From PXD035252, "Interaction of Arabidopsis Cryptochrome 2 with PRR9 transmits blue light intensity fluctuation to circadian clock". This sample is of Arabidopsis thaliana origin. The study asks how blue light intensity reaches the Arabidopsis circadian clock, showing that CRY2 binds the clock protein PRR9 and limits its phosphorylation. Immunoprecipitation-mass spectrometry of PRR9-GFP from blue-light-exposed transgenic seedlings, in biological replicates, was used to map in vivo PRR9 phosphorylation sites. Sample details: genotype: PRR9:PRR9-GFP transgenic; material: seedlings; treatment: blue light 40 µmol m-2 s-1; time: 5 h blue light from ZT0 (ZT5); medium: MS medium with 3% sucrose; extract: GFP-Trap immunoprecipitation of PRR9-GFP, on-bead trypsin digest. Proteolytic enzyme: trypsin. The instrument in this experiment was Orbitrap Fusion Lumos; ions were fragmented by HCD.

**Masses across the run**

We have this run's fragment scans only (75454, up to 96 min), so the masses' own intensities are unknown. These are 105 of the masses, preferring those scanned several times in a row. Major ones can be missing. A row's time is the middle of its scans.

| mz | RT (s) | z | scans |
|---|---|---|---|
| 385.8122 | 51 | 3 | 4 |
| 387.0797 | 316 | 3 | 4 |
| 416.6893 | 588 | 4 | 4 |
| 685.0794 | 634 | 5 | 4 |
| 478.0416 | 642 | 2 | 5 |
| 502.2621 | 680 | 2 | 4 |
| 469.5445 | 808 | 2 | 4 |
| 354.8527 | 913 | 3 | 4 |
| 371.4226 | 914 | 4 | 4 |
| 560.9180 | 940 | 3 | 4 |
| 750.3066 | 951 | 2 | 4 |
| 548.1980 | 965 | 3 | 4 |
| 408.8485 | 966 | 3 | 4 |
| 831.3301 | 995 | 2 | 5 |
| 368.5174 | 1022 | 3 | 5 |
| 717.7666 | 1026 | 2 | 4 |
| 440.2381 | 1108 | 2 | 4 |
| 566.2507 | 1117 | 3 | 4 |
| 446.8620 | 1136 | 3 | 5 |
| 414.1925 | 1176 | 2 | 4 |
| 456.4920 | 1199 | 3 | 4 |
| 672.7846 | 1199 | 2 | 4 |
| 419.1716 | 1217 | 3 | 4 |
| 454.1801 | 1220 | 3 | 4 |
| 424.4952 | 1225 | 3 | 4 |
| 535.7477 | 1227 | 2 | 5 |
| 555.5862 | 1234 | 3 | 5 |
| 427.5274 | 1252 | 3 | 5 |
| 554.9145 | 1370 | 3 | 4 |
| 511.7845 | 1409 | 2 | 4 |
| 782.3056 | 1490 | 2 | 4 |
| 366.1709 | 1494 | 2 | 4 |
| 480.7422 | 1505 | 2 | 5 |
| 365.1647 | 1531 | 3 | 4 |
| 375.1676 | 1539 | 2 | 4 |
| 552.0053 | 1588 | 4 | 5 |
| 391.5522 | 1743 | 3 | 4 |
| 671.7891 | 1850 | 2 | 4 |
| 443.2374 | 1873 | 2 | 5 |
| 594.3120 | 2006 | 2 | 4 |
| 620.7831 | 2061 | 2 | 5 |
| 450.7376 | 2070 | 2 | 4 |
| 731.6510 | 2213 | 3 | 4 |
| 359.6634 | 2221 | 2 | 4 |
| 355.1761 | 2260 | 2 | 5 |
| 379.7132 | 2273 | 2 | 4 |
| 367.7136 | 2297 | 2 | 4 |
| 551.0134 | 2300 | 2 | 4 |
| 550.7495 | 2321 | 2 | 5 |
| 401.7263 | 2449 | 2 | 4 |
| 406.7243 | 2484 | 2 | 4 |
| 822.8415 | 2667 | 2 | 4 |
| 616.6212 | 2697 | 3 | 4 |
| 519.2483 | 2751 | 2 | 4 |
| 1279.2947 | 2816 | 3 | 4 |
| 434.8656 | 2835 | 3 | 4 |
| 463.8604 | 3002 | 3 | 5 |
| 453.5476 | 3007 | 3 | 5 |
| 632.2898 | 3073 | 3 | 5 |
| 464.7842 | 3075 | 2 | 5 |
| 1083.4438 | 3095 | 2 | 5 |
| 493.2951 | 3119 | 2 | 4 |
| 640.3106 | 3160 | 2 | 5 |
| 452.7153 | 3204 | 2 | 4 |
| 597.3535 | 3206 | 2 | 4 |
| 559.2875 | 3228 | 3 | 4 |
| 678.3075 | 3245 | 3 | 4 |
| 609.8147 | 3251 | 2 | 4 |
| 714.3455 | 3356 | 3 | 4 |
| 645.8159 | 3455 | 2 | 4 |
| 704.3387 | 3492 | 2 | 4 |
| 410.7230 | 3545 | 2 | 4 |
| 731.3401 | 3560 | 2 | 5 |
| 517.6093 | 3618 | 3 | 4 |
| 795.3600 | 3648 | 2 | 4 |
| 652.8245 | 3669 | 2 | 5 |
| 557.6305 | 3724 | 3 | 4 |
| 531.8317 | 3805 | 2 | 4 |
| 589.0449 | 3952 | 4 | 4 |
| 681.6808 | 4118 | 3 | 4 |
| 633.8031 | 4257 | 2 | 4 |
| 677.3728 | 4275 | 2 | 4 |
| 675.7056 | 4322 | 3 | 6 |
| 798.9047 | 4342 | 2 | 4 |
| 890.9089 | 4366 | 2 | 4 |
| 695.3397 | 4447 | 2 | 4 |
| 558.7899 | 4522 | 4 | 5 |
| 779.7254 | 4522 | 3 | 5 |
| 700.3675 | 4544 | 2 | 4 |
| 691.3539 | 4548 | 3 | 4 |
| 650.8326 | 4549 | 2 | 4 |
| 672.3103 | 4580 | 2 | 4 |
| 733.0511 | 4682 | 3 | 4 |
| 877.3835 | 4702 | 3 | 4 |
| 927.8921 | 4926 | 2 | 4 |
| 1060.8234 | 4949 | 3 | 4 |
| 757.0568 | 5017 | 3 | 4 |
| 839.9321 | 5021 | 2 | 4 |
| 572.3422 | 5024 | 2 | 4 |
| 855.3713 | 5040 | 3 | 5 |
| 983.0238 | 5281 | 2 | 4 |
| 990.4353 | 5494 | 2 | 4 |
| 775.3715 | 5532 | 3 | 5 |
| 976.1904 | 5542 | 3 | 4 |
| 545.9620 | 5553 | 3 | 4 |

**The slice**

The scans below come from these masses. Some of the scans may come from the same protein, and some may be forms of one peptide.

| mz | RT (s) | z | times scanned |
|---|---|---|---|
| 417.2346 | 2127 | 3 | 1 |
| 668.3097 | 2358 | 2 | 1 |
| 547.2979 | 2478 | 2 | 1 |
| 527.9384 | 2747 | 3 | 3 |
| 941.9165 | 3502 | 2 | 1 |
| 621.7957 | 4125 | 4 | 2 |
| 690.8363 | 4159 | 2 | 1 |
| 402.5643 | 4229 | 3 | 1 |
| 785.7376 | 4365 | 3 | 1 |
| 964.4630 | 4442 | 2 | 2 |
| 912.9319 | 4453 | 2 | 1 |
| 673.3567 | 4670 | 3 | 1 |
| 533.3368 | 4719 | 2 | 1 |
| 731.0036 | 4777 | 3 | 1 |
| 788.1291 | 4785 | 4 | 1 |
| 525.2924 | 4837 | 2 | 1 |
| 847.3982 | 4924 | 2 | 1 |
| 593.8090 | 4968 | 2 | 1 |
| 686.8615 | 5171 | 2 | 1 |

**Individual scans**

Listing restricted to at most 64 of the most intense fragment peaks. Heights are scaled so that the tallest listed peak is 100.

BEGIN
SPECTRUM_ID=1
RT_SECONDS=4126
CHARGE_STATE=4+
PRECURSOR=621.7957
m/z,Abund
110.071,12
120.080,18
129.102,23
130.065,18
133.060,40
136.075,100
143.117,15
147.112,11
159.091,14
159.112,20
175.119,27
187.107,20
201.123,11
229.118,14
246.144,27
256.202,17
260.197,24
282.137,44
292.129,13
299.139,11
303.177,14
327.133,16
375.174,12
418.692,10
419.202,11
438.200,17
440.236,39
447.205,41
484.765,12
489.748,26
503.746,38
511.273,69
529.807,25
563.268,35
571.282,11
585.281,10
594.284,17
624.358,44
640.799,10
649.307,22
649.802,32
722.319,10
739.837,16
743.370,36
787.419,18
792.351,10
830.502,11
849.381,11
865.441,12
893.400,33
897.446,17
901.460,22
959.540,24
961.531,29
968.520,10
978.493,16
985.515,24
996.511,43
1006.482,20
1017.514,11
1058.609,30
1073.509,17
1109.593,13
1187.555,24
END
Fragment ions: 110.071 imm H, 136.075 imm Y, 159.091 imm W, 175.119 y1+, 282.137 b5++, 292.129 int(YQ), 303.177 y2+, 375.174 b6++, 418.692 b7++, 438.200 b8-H2O++, 440.236 y3+, 447.205 b8++, 503.746 b9++, 511.273 y4+, 563.268 b5+, 585.281 b10++, 594.284 y10++, 624.358 y5+, 640.799 b11-NH3++, 649.307 b11++, 649.802 y11-NH3++, 739.837 y12++, 787.419 y6+, 792.351 b14++, 849.381 b15++, 893.400 b8+, 901.460 y7+, 978.493 a9+, 1006.482 b9+, 1073.509 y9+, 1187.555 y10+
Best candidate: HRGPDWSGLYQNGDNYLAHQR, very strong

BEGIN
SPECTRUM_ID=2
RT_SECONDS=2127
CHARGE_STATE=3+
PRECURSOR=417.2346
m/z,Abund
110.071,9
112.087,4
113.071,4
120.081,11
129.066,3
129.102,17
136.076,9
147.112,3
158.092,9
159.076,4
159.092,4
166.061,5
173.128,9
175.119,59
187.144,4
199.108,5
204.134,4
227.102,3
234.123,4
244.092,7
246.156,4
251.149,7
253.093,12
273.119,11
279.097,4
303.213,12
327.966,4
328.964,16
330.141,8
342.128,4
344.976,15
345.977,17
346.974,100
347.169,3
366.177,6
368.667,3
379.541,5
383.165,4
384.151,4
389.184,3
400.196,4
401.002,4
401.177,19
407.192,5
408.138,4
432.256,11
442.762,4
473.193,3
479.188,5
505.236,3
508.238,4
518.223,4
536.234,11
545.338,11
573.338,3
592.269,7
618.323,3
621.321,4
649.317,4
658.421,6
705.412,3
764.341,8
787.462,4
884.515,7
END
Fragment ions: 110.071 imm H, 112.087 imm R-NH3, 158.092 y1-NH3+, 175.119 y1+, 251.149 b2+, 303.213 y2+, 342.128 int(DPE), 366.177 b3+, 379.541 y9+++, 432.256 y3+, 442.762 y7++, 479.188 int(HDPE), 545.338 y4+, 592.269 b5+, 658.421 y5+, 787.462 y6+, 884.515 y7+
Best candidate: IHDPELLEKR, very strong

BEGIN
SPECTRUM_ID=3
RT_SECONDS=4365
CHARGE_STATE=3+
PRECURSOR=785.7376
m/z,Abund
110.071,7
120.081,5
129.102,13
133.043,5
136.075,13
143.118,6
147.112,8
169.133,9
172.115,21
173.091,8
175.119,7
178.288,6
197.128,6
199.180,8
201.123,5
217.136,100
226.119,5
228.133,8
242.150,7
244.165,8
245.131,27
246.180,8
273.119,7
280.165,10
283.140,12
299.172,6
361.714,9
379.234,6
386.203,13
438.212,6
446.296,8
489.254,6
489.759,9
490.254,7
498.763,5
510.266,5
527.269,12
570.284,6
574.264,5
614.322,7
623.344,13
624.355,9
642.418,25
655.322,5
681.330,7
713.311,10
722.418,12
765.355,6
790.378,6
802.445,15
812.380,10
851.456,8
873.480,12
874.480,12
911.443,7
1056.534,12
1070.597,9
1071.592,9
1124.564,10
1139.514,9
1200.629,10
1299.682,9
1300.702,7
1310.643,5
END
Fragment ions: 110.071 imm H, 129.102 y1-H2O+, 133.043 imm C(cam), 147.112 y1+, 217.136 a2+, 245.131 b2+, 246.180 y2+, 446.296 y4+, 642.418 y6+, 802.445 y7+, 873.480 y8+, 874.480 y8+ isotope, 1200.629 y11+
Best candidate: MIMGSVSNHVVNNVAC[Carbamidomethyl]PVTVVK, strong

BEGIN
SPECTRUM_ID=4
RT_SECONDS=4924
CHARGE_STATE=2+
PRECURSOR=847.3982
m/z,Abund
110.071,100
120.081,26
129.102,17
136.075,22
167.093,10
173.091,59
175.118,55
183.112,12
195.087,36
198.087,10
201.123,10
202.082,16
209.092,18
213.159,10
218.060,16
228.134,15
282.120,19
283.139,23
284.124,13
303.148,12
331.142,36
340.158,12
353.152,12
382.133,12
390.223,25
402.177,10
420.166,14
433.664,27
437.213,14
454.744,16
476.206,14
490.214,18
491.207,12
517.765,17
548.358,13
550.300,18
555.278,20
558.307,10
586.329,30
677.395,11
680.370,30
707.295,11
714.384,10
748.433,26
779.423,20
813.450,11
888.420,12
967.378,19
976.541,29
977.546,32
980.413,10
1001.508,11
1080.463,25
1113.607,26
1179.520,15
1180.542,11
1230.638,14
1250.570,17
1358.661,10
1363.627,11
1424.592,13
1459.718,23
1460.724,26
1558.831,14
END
Fragment ions: 129.102 y1-H2O+, 201.123 y2-NH3+, 218.060 b2+, 303.148 a3+, 331.142 b3+, 967.378 y9+, 1080.463 y10+, 1179.520 y11+, 1250.570 y12+, 1459.718 y14-NH3+, 1460.724 y14-NH3+ isotope
Best candidate: C[Carbamidomethyl]GILAVLGC[Carbamidomethyl]SDDSQAK, strong

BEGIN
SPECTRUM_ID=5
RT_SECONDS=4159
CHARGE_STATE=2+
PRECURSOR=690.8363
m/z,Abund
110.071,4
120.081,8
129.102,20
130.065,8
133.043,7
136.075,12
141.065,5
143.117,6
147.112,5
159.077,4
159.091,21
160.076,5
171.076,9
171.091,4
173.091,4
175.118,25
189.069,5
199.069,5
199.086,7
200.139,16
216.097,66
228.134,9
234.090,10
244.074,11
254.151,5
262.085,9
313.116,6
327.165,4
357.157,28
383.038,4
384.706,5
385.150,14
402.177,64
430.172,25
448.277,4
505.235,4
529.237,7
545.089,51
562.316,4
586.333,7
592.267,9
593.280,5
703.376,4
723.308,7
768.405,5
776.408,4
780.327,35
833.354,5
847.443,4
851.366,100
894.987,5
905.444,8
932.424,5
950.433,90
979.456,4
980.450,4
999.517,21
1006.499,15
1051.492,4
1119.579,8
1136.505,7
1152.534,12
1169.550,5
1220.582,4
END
Fragment ions: 129.102 y1-H2O+, 133.043 a1+, 147.112 y1+, 234.090 a2+, 244.074 b2-H2O+, 262.085 b2+, 357.157 b3-H2O+, 448.277 y4+, 562.316 y5+, 905.444 y8+, 1006.499 y9+, 1119.579 y10+
Best candidate: C[Carbamidomethyl]TITDVENTLSK, strong

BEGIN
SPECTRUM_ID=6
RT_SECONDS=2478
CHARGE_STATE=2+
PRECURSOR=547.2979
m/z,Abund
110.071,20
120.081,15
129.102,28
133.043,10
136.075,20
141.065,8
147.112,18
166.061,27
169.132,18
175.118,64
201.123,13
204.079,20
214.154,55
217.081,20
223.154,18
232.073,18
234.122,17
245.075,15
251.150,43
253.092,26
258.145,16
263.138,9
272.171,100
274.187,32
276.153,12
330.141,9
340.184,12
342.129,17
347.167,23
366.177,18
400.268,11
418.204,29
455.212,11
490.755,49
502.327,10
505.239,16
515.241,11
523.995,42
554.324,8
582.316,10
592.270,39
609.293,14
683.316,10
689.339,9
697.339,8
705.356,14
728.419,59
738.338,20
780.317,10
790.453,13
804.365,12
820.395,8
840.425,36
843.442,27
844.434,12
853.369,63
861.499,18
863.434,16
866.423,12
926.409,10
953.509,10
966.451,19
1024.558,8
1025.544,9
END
Compared with scan 2, the neutral mass is about 156.10 Da lighter. Recurring here: scan 2's b2+, b3+ and b5+. Shifted by that mass: scan 2's y2+ to 147.112 (y1+ here), y3+ to 276.153 (y2+ here), y5+ to 502.327 (y4+ here), y7+ to 728.419 (y6+ here).
Fragment ions: 110.071 imm H, 129.102 y1-H2O+, 147.112 y1+, 223.154 a2+, 251.150 b2+, 258.145 y2-H2O+, 276.153 y2+, 340.184 int(PEL), 342.129 int(DPE), 366.177 b3+, 455.212 int(DPEL), 490.755 y8++, 502.327 y4+, 582.316 int(PELLE), 592.270 b5+, 705.356 b6+, 728.419 y6+, 843.442 y7+
Best candidate: IHDPELLEK, very strong

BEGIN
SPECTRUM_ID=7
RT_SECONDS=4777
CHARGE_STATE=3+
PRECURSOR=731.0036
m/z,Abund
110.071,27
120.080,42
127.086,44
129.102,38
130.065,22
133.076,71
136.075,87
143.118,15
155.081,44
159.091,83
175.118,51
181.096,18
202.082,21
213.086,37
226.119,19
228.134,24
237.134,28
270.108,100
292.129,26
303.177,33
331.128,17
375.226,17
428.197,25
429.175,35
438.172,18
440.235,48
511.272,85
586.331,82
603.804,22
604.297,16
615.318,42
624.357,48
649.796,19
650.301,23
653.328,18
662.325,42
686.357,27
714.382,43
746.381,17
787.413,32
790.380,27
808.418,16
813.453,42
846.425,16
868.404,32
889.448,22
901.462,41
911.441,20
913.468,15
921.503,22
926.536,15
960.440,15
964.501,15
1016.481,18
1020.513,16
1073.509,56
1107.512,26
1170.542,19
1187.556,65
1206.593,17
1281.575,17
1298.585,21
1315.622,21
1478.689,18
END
Relative to scan 1, this peptide measures about 293.16 Da lighter. Shared peaks include scan 1's y2+, y3+, y4+, y5+, y6+, y7+, y9+ and y10+. Moved by the same mass: scan 1's b5+ to 270.108 (b3+ here).
Fragment ions: 110.071 imm H, 127.086 a2+, 136.075 imm Y, 155.081 b2+, 159.091 imm W, 175.118 y1+, 213.086 int(PD), 270.108 b3+, 292.129 int(YQ), 303.177 y2+, 438.172 b4-H2O+, 440.235 y3+, 511.272 y4+, 624.357 y5+, 649.796 y11-NH3++, 650.301 y11-NH3++ isotope, 787.413 y6+, 868.404 y15++, 901.462 y7+, 1016.481 y8+, 1073.509 y9+, 1187.556 y10+, 1298.585 y11-NH3+, 1315.622 y11+, 1478.689 y12+
Best candidate: GPDWSGLYQNGDNYLAHQR, very strong

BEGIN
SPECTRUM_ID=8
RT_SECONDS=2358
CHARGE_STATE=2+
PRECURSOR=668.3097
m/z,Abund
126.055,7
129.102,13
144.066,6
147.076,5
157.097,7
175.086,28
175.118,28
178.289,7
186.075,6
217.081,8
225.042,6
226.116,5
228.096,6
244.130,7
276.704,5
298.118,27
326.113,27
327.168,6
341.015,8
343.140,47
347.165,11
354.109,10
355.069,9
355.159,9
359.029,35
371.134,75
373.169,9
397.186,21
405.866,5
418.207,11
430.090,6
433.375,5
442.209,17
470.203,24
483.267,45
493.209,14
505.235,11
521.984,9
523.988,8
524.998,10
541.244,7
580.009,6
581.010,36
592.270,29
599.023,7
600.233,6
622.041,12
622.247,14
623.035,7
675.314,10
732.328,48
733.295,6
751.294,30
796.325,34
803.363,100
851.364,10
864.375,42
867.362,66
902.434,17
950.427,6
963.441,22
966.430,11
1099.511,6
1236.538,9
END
Fragment ions: 129.102 a2+, 157.097 b2+, 226.116 b3-H2O+, 244.130 b3+, 355.159 b4-H2O+, 373.169 b4+, 493.209 y4+, 622.247 y5+, 751.294 y6+, 864.375 y7+, 963.441 y8+, 1236.538 y11+
Best candidate: VGSEVLEEC[Carbamidomethyl]GEK, very strong

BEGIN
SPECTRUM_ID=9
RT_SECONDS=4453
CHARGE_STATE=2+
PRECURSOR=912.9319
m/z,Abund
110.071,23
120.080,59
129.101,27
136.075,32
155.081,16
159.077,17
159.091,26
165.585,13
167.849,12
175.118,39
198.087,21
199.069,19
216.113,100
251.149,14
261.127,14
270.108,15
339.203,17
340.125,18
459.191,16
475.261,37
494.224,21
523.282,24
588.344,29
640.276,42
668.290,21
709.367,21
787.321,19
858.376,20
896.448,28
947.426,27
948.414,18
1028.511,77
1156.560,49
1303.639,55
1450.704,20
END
Fragment ions: 120.080 imm F, 159.077 b2+, 175.118 y1+, 270.108 b3-H2O+, 475.261 y4+, 588.344 y5+, 896.448 y8-NH3+, 1028.511 y9+, 1156.560 y10+, 1303.639 y11+, 1450.704 y12+
Best candidate: ASESFFQDPNNLTQAR, very strong

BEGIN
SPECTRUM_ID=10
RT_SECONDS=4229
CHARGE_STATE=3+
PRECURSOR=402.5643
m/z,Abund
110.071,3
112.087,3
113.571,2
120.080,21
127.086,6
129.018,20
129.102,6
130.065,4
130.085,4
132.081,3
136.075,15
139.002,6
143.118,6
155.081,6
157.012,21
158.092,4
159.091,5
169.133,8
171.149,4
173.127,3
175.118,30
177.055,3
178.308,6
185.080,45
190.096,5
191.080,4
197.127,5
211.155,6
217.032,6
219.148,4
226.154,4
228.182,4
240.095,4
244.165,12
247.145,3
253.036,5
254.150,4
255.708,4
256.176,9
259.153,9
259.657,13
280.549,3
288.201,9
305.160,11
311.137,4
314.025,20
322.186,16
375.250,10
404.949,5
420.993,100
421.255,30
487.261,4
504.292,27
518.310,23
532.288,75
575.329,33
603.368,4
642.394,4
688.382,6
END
Fragment ions: 112.087 imm R-NH3, 120.080 b2-NH3++, 158.092 y1-NH3+, 175.118 y1+, 228.182 a2+, 254.150 int(VGP), 256.176 b2+, 259.657 y4++, 305.160 y2-NH3+, 322.186 y2+, 375.250 a3+, 421.255 y3+, 504.292 a4+, 518.310 y4+, 532.288 b4+, 575.329 y5+, 688.382 b6+
Best candidate: RVFEVGPVFR, very strong

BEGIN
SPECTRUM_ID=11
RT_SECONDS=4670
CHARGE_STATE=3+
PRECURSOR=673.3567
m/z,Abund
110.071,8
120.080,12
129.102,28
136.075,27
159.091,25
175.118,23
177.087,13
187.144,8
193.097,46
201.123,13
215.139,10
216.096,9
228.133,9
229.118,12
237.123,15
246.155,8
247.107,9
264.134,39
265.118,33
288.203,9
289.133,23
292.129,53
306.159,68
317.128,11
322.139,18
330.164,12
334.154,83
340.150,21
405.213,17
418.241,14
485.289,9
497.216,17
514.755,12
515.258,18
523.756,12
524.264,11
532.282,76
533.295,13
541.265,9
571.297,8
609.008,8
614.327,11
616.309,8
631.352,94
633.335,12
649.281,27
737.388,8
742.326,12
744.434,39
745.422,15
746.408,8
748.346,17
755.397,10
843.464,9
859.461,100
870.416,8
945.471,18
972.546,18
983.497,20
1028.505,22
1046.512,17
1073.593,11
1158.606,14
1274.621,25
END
Fragment ions: 136.075 imm Y, 175.118 y1+, 187.144 int(TL-CO), 193.097 a1+, 201.123 int(LD-CO), 215.139 int(TL), 216.096 int(NT), 229.118 int(LD), 246.155 y2+, 264.134 a2+, 292.129 b2+, 330.164 int(TLD), 405.213 b3+, 418.241 y4+, 514.755 b9-H2O++, 515.258 y5-NH3+, 523.756 b9++, 532.282 y5+, 571.297 b10-H2O++, 614.327 y6-NH3+, 631.352 y6+, 744.434 y7+, 859.461 y8+, 945.471 b8+, 972.546 y9+, 1028.505 b9-H2O+, 1046.512 b9+, 1073.593 y10+, 1274.621 b11+
Best candidate: [Carbamidomethyl]-YALKPDAETLDIVNTAAR, moderate

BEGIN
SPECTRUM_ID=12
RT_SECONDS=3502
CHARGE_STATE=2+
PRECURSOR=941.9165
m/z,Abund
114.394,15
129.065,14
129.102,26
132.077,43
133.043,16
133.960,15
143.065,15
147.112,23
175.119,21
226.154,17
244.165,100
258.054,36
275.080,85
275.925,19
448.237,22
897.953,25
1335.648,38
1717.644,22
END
Fragment ions: no ion series assigned
Best candidate: unidentified

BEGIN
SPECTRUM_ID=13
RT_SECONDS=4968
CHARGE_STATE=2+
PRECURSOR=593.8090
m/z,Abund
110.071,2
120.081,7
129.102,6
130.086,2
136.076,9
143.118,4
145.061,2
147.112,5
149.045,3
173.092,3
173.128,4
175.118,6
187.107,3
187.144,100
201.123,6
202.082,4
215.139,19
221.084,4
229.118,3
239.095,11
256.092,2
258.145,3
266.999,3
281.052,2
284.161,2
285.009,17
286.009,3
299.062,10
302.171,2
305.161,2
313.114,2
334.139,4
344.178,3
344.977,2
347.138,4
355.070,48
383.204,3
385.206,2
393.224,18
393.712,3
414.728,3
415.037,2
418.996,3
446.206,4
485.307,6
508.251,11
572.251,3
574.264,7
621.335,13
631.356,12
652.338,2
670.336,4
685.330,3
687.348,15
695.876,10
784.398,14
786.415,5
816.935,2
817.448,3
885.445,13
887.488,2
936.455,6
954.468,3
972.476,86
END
Fragment ions: 120.081 imm F, 136.076 imm Y, 173.128 int(IS-CO), 175.118 y1+, 187.144 a2+, 201.123 int(IS), 215.139 b2+, 229.118 int(ID), 284.161 b3-H2O+, 302.171 b3+, 305.161 y2-NH3+, 334.139 int(DAF), 385.206 b4-H2O+, 393.224 y3+, 508.251 y4+, 621.335 y5+, 784.398 y6+, 885.445 y7+, 954.468 y8-H2O+, 972.476 y8+
Best candidate: TISTYIDAFR, very strong

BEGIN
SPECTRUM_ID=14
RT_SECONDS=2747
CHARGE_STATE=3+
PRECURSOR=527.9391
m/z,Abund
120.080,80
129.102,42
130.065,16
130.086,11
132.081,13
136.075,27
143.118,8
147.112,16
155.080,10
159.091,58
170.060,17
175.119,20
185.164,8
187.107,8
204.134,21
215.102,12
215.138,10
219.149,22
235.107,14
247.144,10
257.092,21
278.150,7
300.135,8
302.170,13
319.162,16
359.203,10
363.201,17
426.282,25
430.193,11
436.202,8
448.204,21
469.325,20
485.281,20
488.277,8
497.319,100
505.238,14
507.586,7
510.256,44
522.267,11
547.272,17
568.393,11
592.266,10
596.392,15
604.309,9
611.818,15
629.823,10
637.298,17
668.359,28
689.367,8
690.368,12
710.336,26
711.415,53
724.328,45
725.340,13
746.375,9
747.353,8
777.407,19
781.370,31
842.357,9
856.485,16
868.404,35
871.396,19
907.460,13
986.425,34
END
Fragment ions: 120.080 imm F, 129.102 y1-H2O+, 130.086 y1-NH3+, 147.112 y1+, 426.282 b4+, 436.202 y7++, 469.325 a5+, 497.319 b5+, 505.238 y4-NH3+, 522.267 y4+, 568.393 a6+, 596.392 b6+, 637.298 y5+, 711.415 b7+, 724.328 y6+, 871.396 y7+, 986.425 y8+
Best candidate: RIGVAVDFSDC[Carbamidomethyl]SKK, very strong
Likely co-fragmented peptide: WSAYVEDGK, charge 2, m/z 527.74; its peaks: 204.134 y2+, 319.162 y3+, 448.204 y4+, 547.272 y5+, 710.336 y6+, 781.370 y7+, 868.404 y8+

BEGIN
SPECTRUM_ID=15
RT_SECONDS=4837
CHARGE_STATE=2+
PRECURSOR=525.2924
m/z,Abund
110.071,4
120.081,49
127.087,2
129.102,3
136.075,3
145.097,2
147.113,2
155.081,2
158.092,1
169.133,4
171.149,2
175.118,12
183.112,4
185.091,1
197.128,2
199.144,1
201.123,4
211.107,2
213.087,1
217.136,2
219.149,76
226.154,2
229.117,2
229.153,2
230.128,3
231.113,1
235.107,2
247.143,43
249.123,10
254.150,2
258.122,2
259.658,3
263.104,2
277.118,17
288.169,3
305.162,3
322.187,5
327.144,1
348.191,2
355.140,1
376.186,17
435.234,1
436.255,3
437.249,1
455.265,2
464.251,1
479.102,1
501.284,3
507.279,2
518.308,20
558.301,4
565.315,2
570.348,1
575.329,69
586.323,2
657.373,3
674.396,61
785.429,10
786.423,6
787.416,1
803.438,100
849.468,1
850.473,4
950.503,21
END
Against scan 10, this peptide measures about 156.10 Da lighter. Shared peaks include scan 10's y1+, y2+, y4+, y4++ and y5+. Shifted by that mass: scan 10's b4+ to 376.186 (b3+ here).
Fragment ions: 120.081 imm F, 127.087 int(GP-CO), 155.081 int(GP), 158.092 y1-NH3+, 169.133 int(PV-CO), 175.118 y1+, 197.128 int(PV), 201.123 int(EV-CO), 211.107 int(EV-H2O), 219.149 a2+, 229.117 int(EV), 247.143 b2+, 249.123 int(FE-CO), 254.150 int(VGP), 259.658 y4++, 277.118 int(FE), 288.169 y5++, 305.162 y2-NH3+, 322.187 y2+, 348.191 a3+, 376.186 b3+, 501.284 y4-NH3+, 518.308 y4+, 558.301 y5-NH3+, 575.329 y5+, 657.373 y6-NH3+, 674.396 y6+, 785.429 y7-H2O+, 803.438 y7+, 950.503 y8+
Best candidate: VFEVGPVFR, very strong

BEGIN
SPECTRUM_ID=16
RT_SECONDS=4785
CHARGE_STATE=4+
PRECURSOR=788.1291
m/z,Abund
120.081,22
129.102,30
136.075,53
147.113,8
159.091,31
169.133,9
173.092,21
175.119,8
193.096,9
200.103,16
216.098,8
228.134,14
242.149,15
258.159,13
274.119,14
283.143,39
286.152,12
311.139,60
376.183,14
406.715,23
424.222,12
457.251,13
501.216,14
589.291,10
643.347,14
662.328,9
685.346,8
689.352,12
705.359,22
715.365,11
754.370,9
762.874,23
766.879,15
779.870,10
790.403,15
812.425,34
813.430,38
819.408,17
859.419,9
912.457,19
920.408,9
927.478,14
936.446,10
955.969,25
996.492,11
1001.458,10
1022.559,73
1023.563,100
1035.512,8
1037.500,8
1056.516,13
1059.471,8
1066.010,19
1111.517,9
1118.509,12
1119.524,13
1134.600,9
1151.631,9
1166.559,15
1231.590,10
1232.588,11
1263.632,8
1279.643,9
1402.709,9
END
Fragment ions: 120.081 b2-H2O++, 129.102 y1-H2O+, 136.075 imm Y, 147.113 y1+, 159.091 imm W, 376.183 y3+, 589.291 y5+, 705.359 y13++, 754.370 y14-NH3++, 762.874 y14++, 819.408 y15++, 859.419 y8+, 912.457 y16++, 920.408 b8+, 955.969 y17++, 996.492 y9+, 1001.458 b9-H2O+, 1037.500 y18++, 1059.471 b10-NH3+, 1066.010 y19++, 1111.517 y10+
Best candidate: QKEQFSDGVGYSWIDGLKDHAAQNVNDK, very strong

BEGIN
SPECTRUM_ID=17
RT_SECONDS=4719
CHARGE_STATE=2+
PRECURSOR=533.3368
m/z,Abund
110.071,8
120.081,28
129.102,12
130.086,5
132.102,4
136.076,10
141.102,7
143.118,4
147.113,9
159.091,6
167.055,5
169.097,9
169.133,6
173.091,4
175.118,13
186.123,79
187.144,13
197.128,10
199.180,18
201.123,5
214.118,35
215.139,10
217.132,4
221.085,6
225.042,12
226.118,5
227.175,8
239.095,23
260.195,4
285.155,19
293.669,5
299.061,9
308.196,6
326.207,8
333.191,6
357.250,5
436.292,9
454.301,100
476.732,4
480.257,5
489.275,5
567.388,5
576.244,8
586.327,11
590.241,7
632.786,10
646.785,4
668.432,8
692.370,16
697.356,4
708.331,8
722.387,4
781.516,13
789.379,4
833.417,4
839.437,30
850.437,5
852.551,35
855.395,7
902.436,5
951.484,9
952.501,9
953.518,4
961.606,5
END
Fragment ions: 129.102 y1-H2O+, 130.086 y1-NH3+, 147.113 y1+, 186.123 a2+, 187.144 int(LT-CO), 197.128 int(LT-H2O), 214.118 b2+, 215.139 int(LT), 260.195 y2+, 285.155 b3+, 308.196 int(IPP), 326.207 y6-NH3++, 357.250 y3+, 436.292 y4-H2O+, 454.301 y4+, 567.388 y5+, 668.432 y6+, 781.516 y7+, 852.551 y8+
Best candidate: NVALTIPPLK, very strong

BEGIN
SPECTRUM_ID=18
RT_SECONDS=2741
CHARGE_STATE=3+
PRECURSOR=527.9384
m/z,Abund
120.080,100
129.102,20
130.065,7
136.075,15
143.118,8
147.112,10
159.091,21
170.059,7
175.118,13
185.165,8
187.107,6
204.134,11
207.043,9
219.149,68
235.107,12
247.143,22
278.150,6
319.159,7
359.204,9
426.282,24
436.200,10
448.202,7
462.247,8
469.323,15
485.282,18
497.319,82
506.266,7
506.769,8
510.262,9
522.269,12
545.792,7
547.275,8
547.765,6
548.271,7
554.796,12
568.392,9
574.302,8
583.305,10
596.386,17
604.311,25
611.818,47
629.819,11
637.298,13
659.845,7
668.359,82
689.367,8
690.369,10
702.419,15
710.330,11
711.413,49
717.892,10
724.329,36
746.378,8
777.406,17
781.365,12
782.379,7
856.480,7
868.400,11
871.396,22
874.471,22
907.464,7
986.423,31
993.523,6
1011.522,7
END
Same precursor as scan 14 and at about the same time. Shared peaks include that scan's b7+, y1+, y4+, y5+, y6+, y7+, y7++ and y8+.
Fragment ions: 120.080 imm F, 129.102 y1-H2O+, 147.112 y1+, 426.282 b4+, 436.200 y7++, 469.323 a5+, 497.319 b5+, 522.269 y4+, 568.392 a6+, 596.386 b6+, 637.298 y5+, 711.413 b7+, 724.329 y6+, 871.396 y7+, 986.423 y8+
Best candidate: RIGVAVDFSDC[Carbamidomethyl]SKK, very strong
Likely co-fragmented peptide: WSAYVEDGK, charge 2, m/z 527.74; its peaks: 204.134 y2+, 319.159 y3+, 448.202 y4+, 710.330 y6+, 781.365 y7+, 868.400 y8+

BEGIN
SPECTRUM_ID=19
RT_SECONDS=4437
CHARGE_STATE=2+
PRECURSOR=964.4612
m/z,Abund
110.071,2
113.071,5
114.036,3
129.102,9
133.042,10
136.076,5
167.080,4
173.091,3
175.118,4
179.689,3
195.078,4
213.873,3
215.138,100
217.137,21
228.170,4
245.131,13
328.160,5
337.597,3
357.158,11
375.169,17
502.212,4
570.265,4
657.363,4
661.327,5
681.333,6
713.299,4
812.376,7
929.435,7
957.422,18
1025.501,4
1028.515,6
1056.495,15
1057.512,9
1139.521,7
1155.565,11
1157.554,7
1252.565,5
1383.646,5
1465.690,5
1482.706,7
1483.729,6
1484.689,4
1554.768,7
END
Relative to scan 3, the neutral mass is about 427.28 Da lighter. Recurring here: scan 3's b2+. Shifted by that mass: that scan's y6+ to 215.138 (y2+ here), y7+ to 375.169 (y3+ here).
Fragment ions: 110.071 imm H, 133.042 imm C(cam), 215.138 y2+, 217.137 a2+, 245.131 b2+, 328.160 int(VNN), 357.158 y3-H2O+, 375.169 y3+, 502.212 b5-H2O+, 929.435 a9+, 957.422 b9+, 1056.495 b10+, 1155.565 b11+, 1383.646 b13+, 1465.690 b14-NH3+, 1482.706 b14+
Best candidate: MIMGSVSNHVVNNVAC[Carbamidomethyl]PV, strong

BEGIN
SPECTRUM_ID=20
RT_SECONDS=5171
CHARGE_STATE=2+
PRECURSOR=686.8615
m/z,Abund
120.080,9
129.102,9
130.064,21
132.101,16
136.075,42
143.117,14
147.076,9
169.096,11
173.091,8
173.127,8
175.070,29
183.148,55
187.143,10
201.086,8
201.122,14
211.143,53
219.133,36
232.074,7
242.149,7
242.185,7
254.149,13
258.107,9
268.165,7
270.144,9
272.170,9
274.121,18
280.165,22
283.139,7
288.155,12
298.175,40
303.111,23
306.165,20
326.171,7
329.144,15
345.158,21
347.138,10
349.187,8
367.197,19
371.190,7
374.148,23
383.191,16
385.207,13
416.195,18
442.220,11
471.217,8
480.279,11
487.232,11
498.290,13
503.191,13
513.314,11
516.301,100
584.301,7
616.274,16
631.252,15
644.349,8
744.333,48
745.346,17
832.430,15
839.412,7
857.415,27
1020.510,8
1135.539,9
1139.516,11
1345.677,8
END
Fragment ions: 132.101 y1+, 201.122 y2-H2O+, 219.133 y2+, 274.121 b2+, 280.165 int(PLS-H2O), 288.155 y3-H2O+, 298.175 int(PLS), 303.111 int(C[Carbamidomethyl]AA), 306.165 y3+, 329.144 int(AEQ), 345.158 b3+, 371.190 int(EQI), 374.148 int(C[Carbamidomethyl]AAA), 385.207 int(PLSS), 416.195 b4+, 487.232 b5+, 498.290 y5-H2O+, 516.301 y5+, 616.274 b6+, 744.333 b7+, 839.412 b8-H2O+, 857.415 b8+
Best candidate: IC[Carbamidomethyl]AAAEQIPLSSL, very strong

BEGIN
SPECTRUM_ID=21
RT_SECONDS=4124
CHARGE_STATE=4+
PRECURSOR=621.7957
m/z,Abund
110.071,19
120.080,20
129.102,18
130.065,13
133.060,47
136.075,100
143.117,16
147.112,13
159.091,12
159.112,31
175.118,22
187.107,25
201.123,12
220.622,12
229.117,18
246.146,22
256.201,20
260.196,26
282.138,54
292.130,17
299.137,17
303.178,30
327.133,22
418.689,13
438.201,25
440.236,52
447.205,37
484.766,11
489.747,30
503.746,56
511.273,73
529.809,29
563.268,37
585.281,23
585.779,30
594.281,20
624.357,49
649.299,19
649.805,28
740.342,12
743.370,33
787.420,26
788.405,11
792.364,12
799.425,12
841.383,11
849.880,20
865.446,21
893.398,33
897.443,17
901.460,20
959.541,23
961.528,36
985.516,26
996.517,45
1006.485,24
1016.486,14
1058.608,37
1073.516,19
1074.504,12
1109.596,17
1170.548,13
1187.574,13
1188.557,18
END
Same precursor as scan 1 and at about the same time. Shared peaks include scan 1's y2+, y3+, y4+, y5+, y6+, y7+, y9+ and y10++.
Fragment ions: 110.071 imm H, 136.075 imm Y, 159.091 imm W, 175.118 y1+, 220.622 y3++, 282.138 b5++, 292.130 int(YQ), 303.178 y2+, 418.689 b7++, 438.201 b8-H2O++, 440.236 y3+, 447.205 b8++, 503.746 b9++, 511.273 y4+, 563.268 b5+, 585.281 b10++, 585.779 b10++ isotope, 594.281 y10++, 624.357 y5+, 649.299 b11++, 649.805 y11-NH3++, 787.420 y6+, 893.398 b8+, 901.460 y7+, 1006.485 b9+, 1016.486 y8+, 1073.516 y9+
Best candidate: HRGPDWSGLYQNGDNYLAHQR, very strong

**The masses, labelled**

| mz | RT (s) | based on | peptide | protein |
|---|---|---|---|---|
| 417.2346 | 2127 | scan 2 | IHDPELLEKR | At4g26870 |
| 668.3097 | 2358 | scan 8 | VGSEVLEEC[Carbamidomethyl]GEK | At4g26870 |
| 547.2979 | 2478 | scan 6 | IHDPELLEK | At4g26870 |
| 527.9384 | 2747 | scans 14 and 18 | RIGVAVDFSDC[Carbamidomethyl]SKK | hypothetical protein (A0A384KJY5) |
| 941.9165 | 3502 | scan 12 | unknown | - |
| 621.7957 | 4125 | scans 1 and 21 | HRGPDWSGLYQNGDNYLAHQR | ASN1 |
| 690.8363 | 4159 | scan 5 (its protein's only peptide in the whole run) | C[Carbamidomethyl]TITDVENTLSK | SEC-C motif protein (Q681W7) (rests on one peptide) |
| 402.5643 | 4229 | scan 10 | RVFEVGPVFR | At4g26870 (or a close relative) |
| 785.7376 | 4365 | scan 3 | MIMGSVSNHVVNNVAC[Carbamidomethyl]PVTVVK | hypothetical protein (A0A384KJY5) |
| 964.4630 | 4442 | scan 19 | MIMGSVSNHVVNNVAC[Carbamidomethyl]PV | hypothetical protein (A0A384KJY5) |
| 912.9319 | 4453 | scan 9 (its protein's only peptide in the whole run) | ASESFFQDPNNLTQAR | SLK2 (rests on one peptide) |
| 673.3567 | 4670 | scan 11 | [Carbamidomethyl]-YALKPDAETLDIVNTAAR (uncertain) | hypothetical protein (A0A384KJY5), if the peptide is right |
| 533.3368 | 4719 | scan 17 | NVALTIPPLK | ASN1 |
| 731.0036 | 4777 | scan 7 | GPDWSGLYQNGDNYLAHQR | ASN1 |
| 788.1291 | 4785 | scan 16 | QKEQFSDGVGYSWIDGLKDHAAQNVNDK | ASN1 |
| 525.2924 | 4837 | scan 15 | VFEVGPVFR | At4g26870 (or a close relative) |
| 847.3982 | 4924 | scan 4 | C[Carbamidomethyl]GILAVLGC[Carbamidomethyl]SDDSQAK | ASN1 |
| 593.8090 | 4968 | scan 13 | TISTYIDAFR | At4g26870 |
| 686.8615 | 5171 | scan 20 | IC[Carbamidomethyl]AAAEQIPLSSL | hypothetical protein (A0A384KJY5) |

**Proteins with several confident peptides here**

- Scans 1, 4, 7, 16, 17 and 21: 5 peptides of Asparagine synthetase [glutamine-hydrolyzing] 1 (ASN1, P49078). These scans cover residues 2-17, 30-50, 449-476 and 558-567 of its 584 residues.
- Scans 2, 6, 8, 10, 13 and 15: 6 peptides of Aspartate--tRNA ligase 1, cytoplasmic (At4g26870, Q8H104). These scans cover residues 2-13, 295-304, 463-472 and 482-491 of its 532 residues. 2 of the peptides could also come from a close relative.
- Scans 3, 14, 18, 19 and 20: 4 peptides of hypothetical protein (At3g17020, A0A384KJY5). These scans cover residues 8-21, 114-126 and 139-160 of its 163 residues. Scan 11 may belong here too.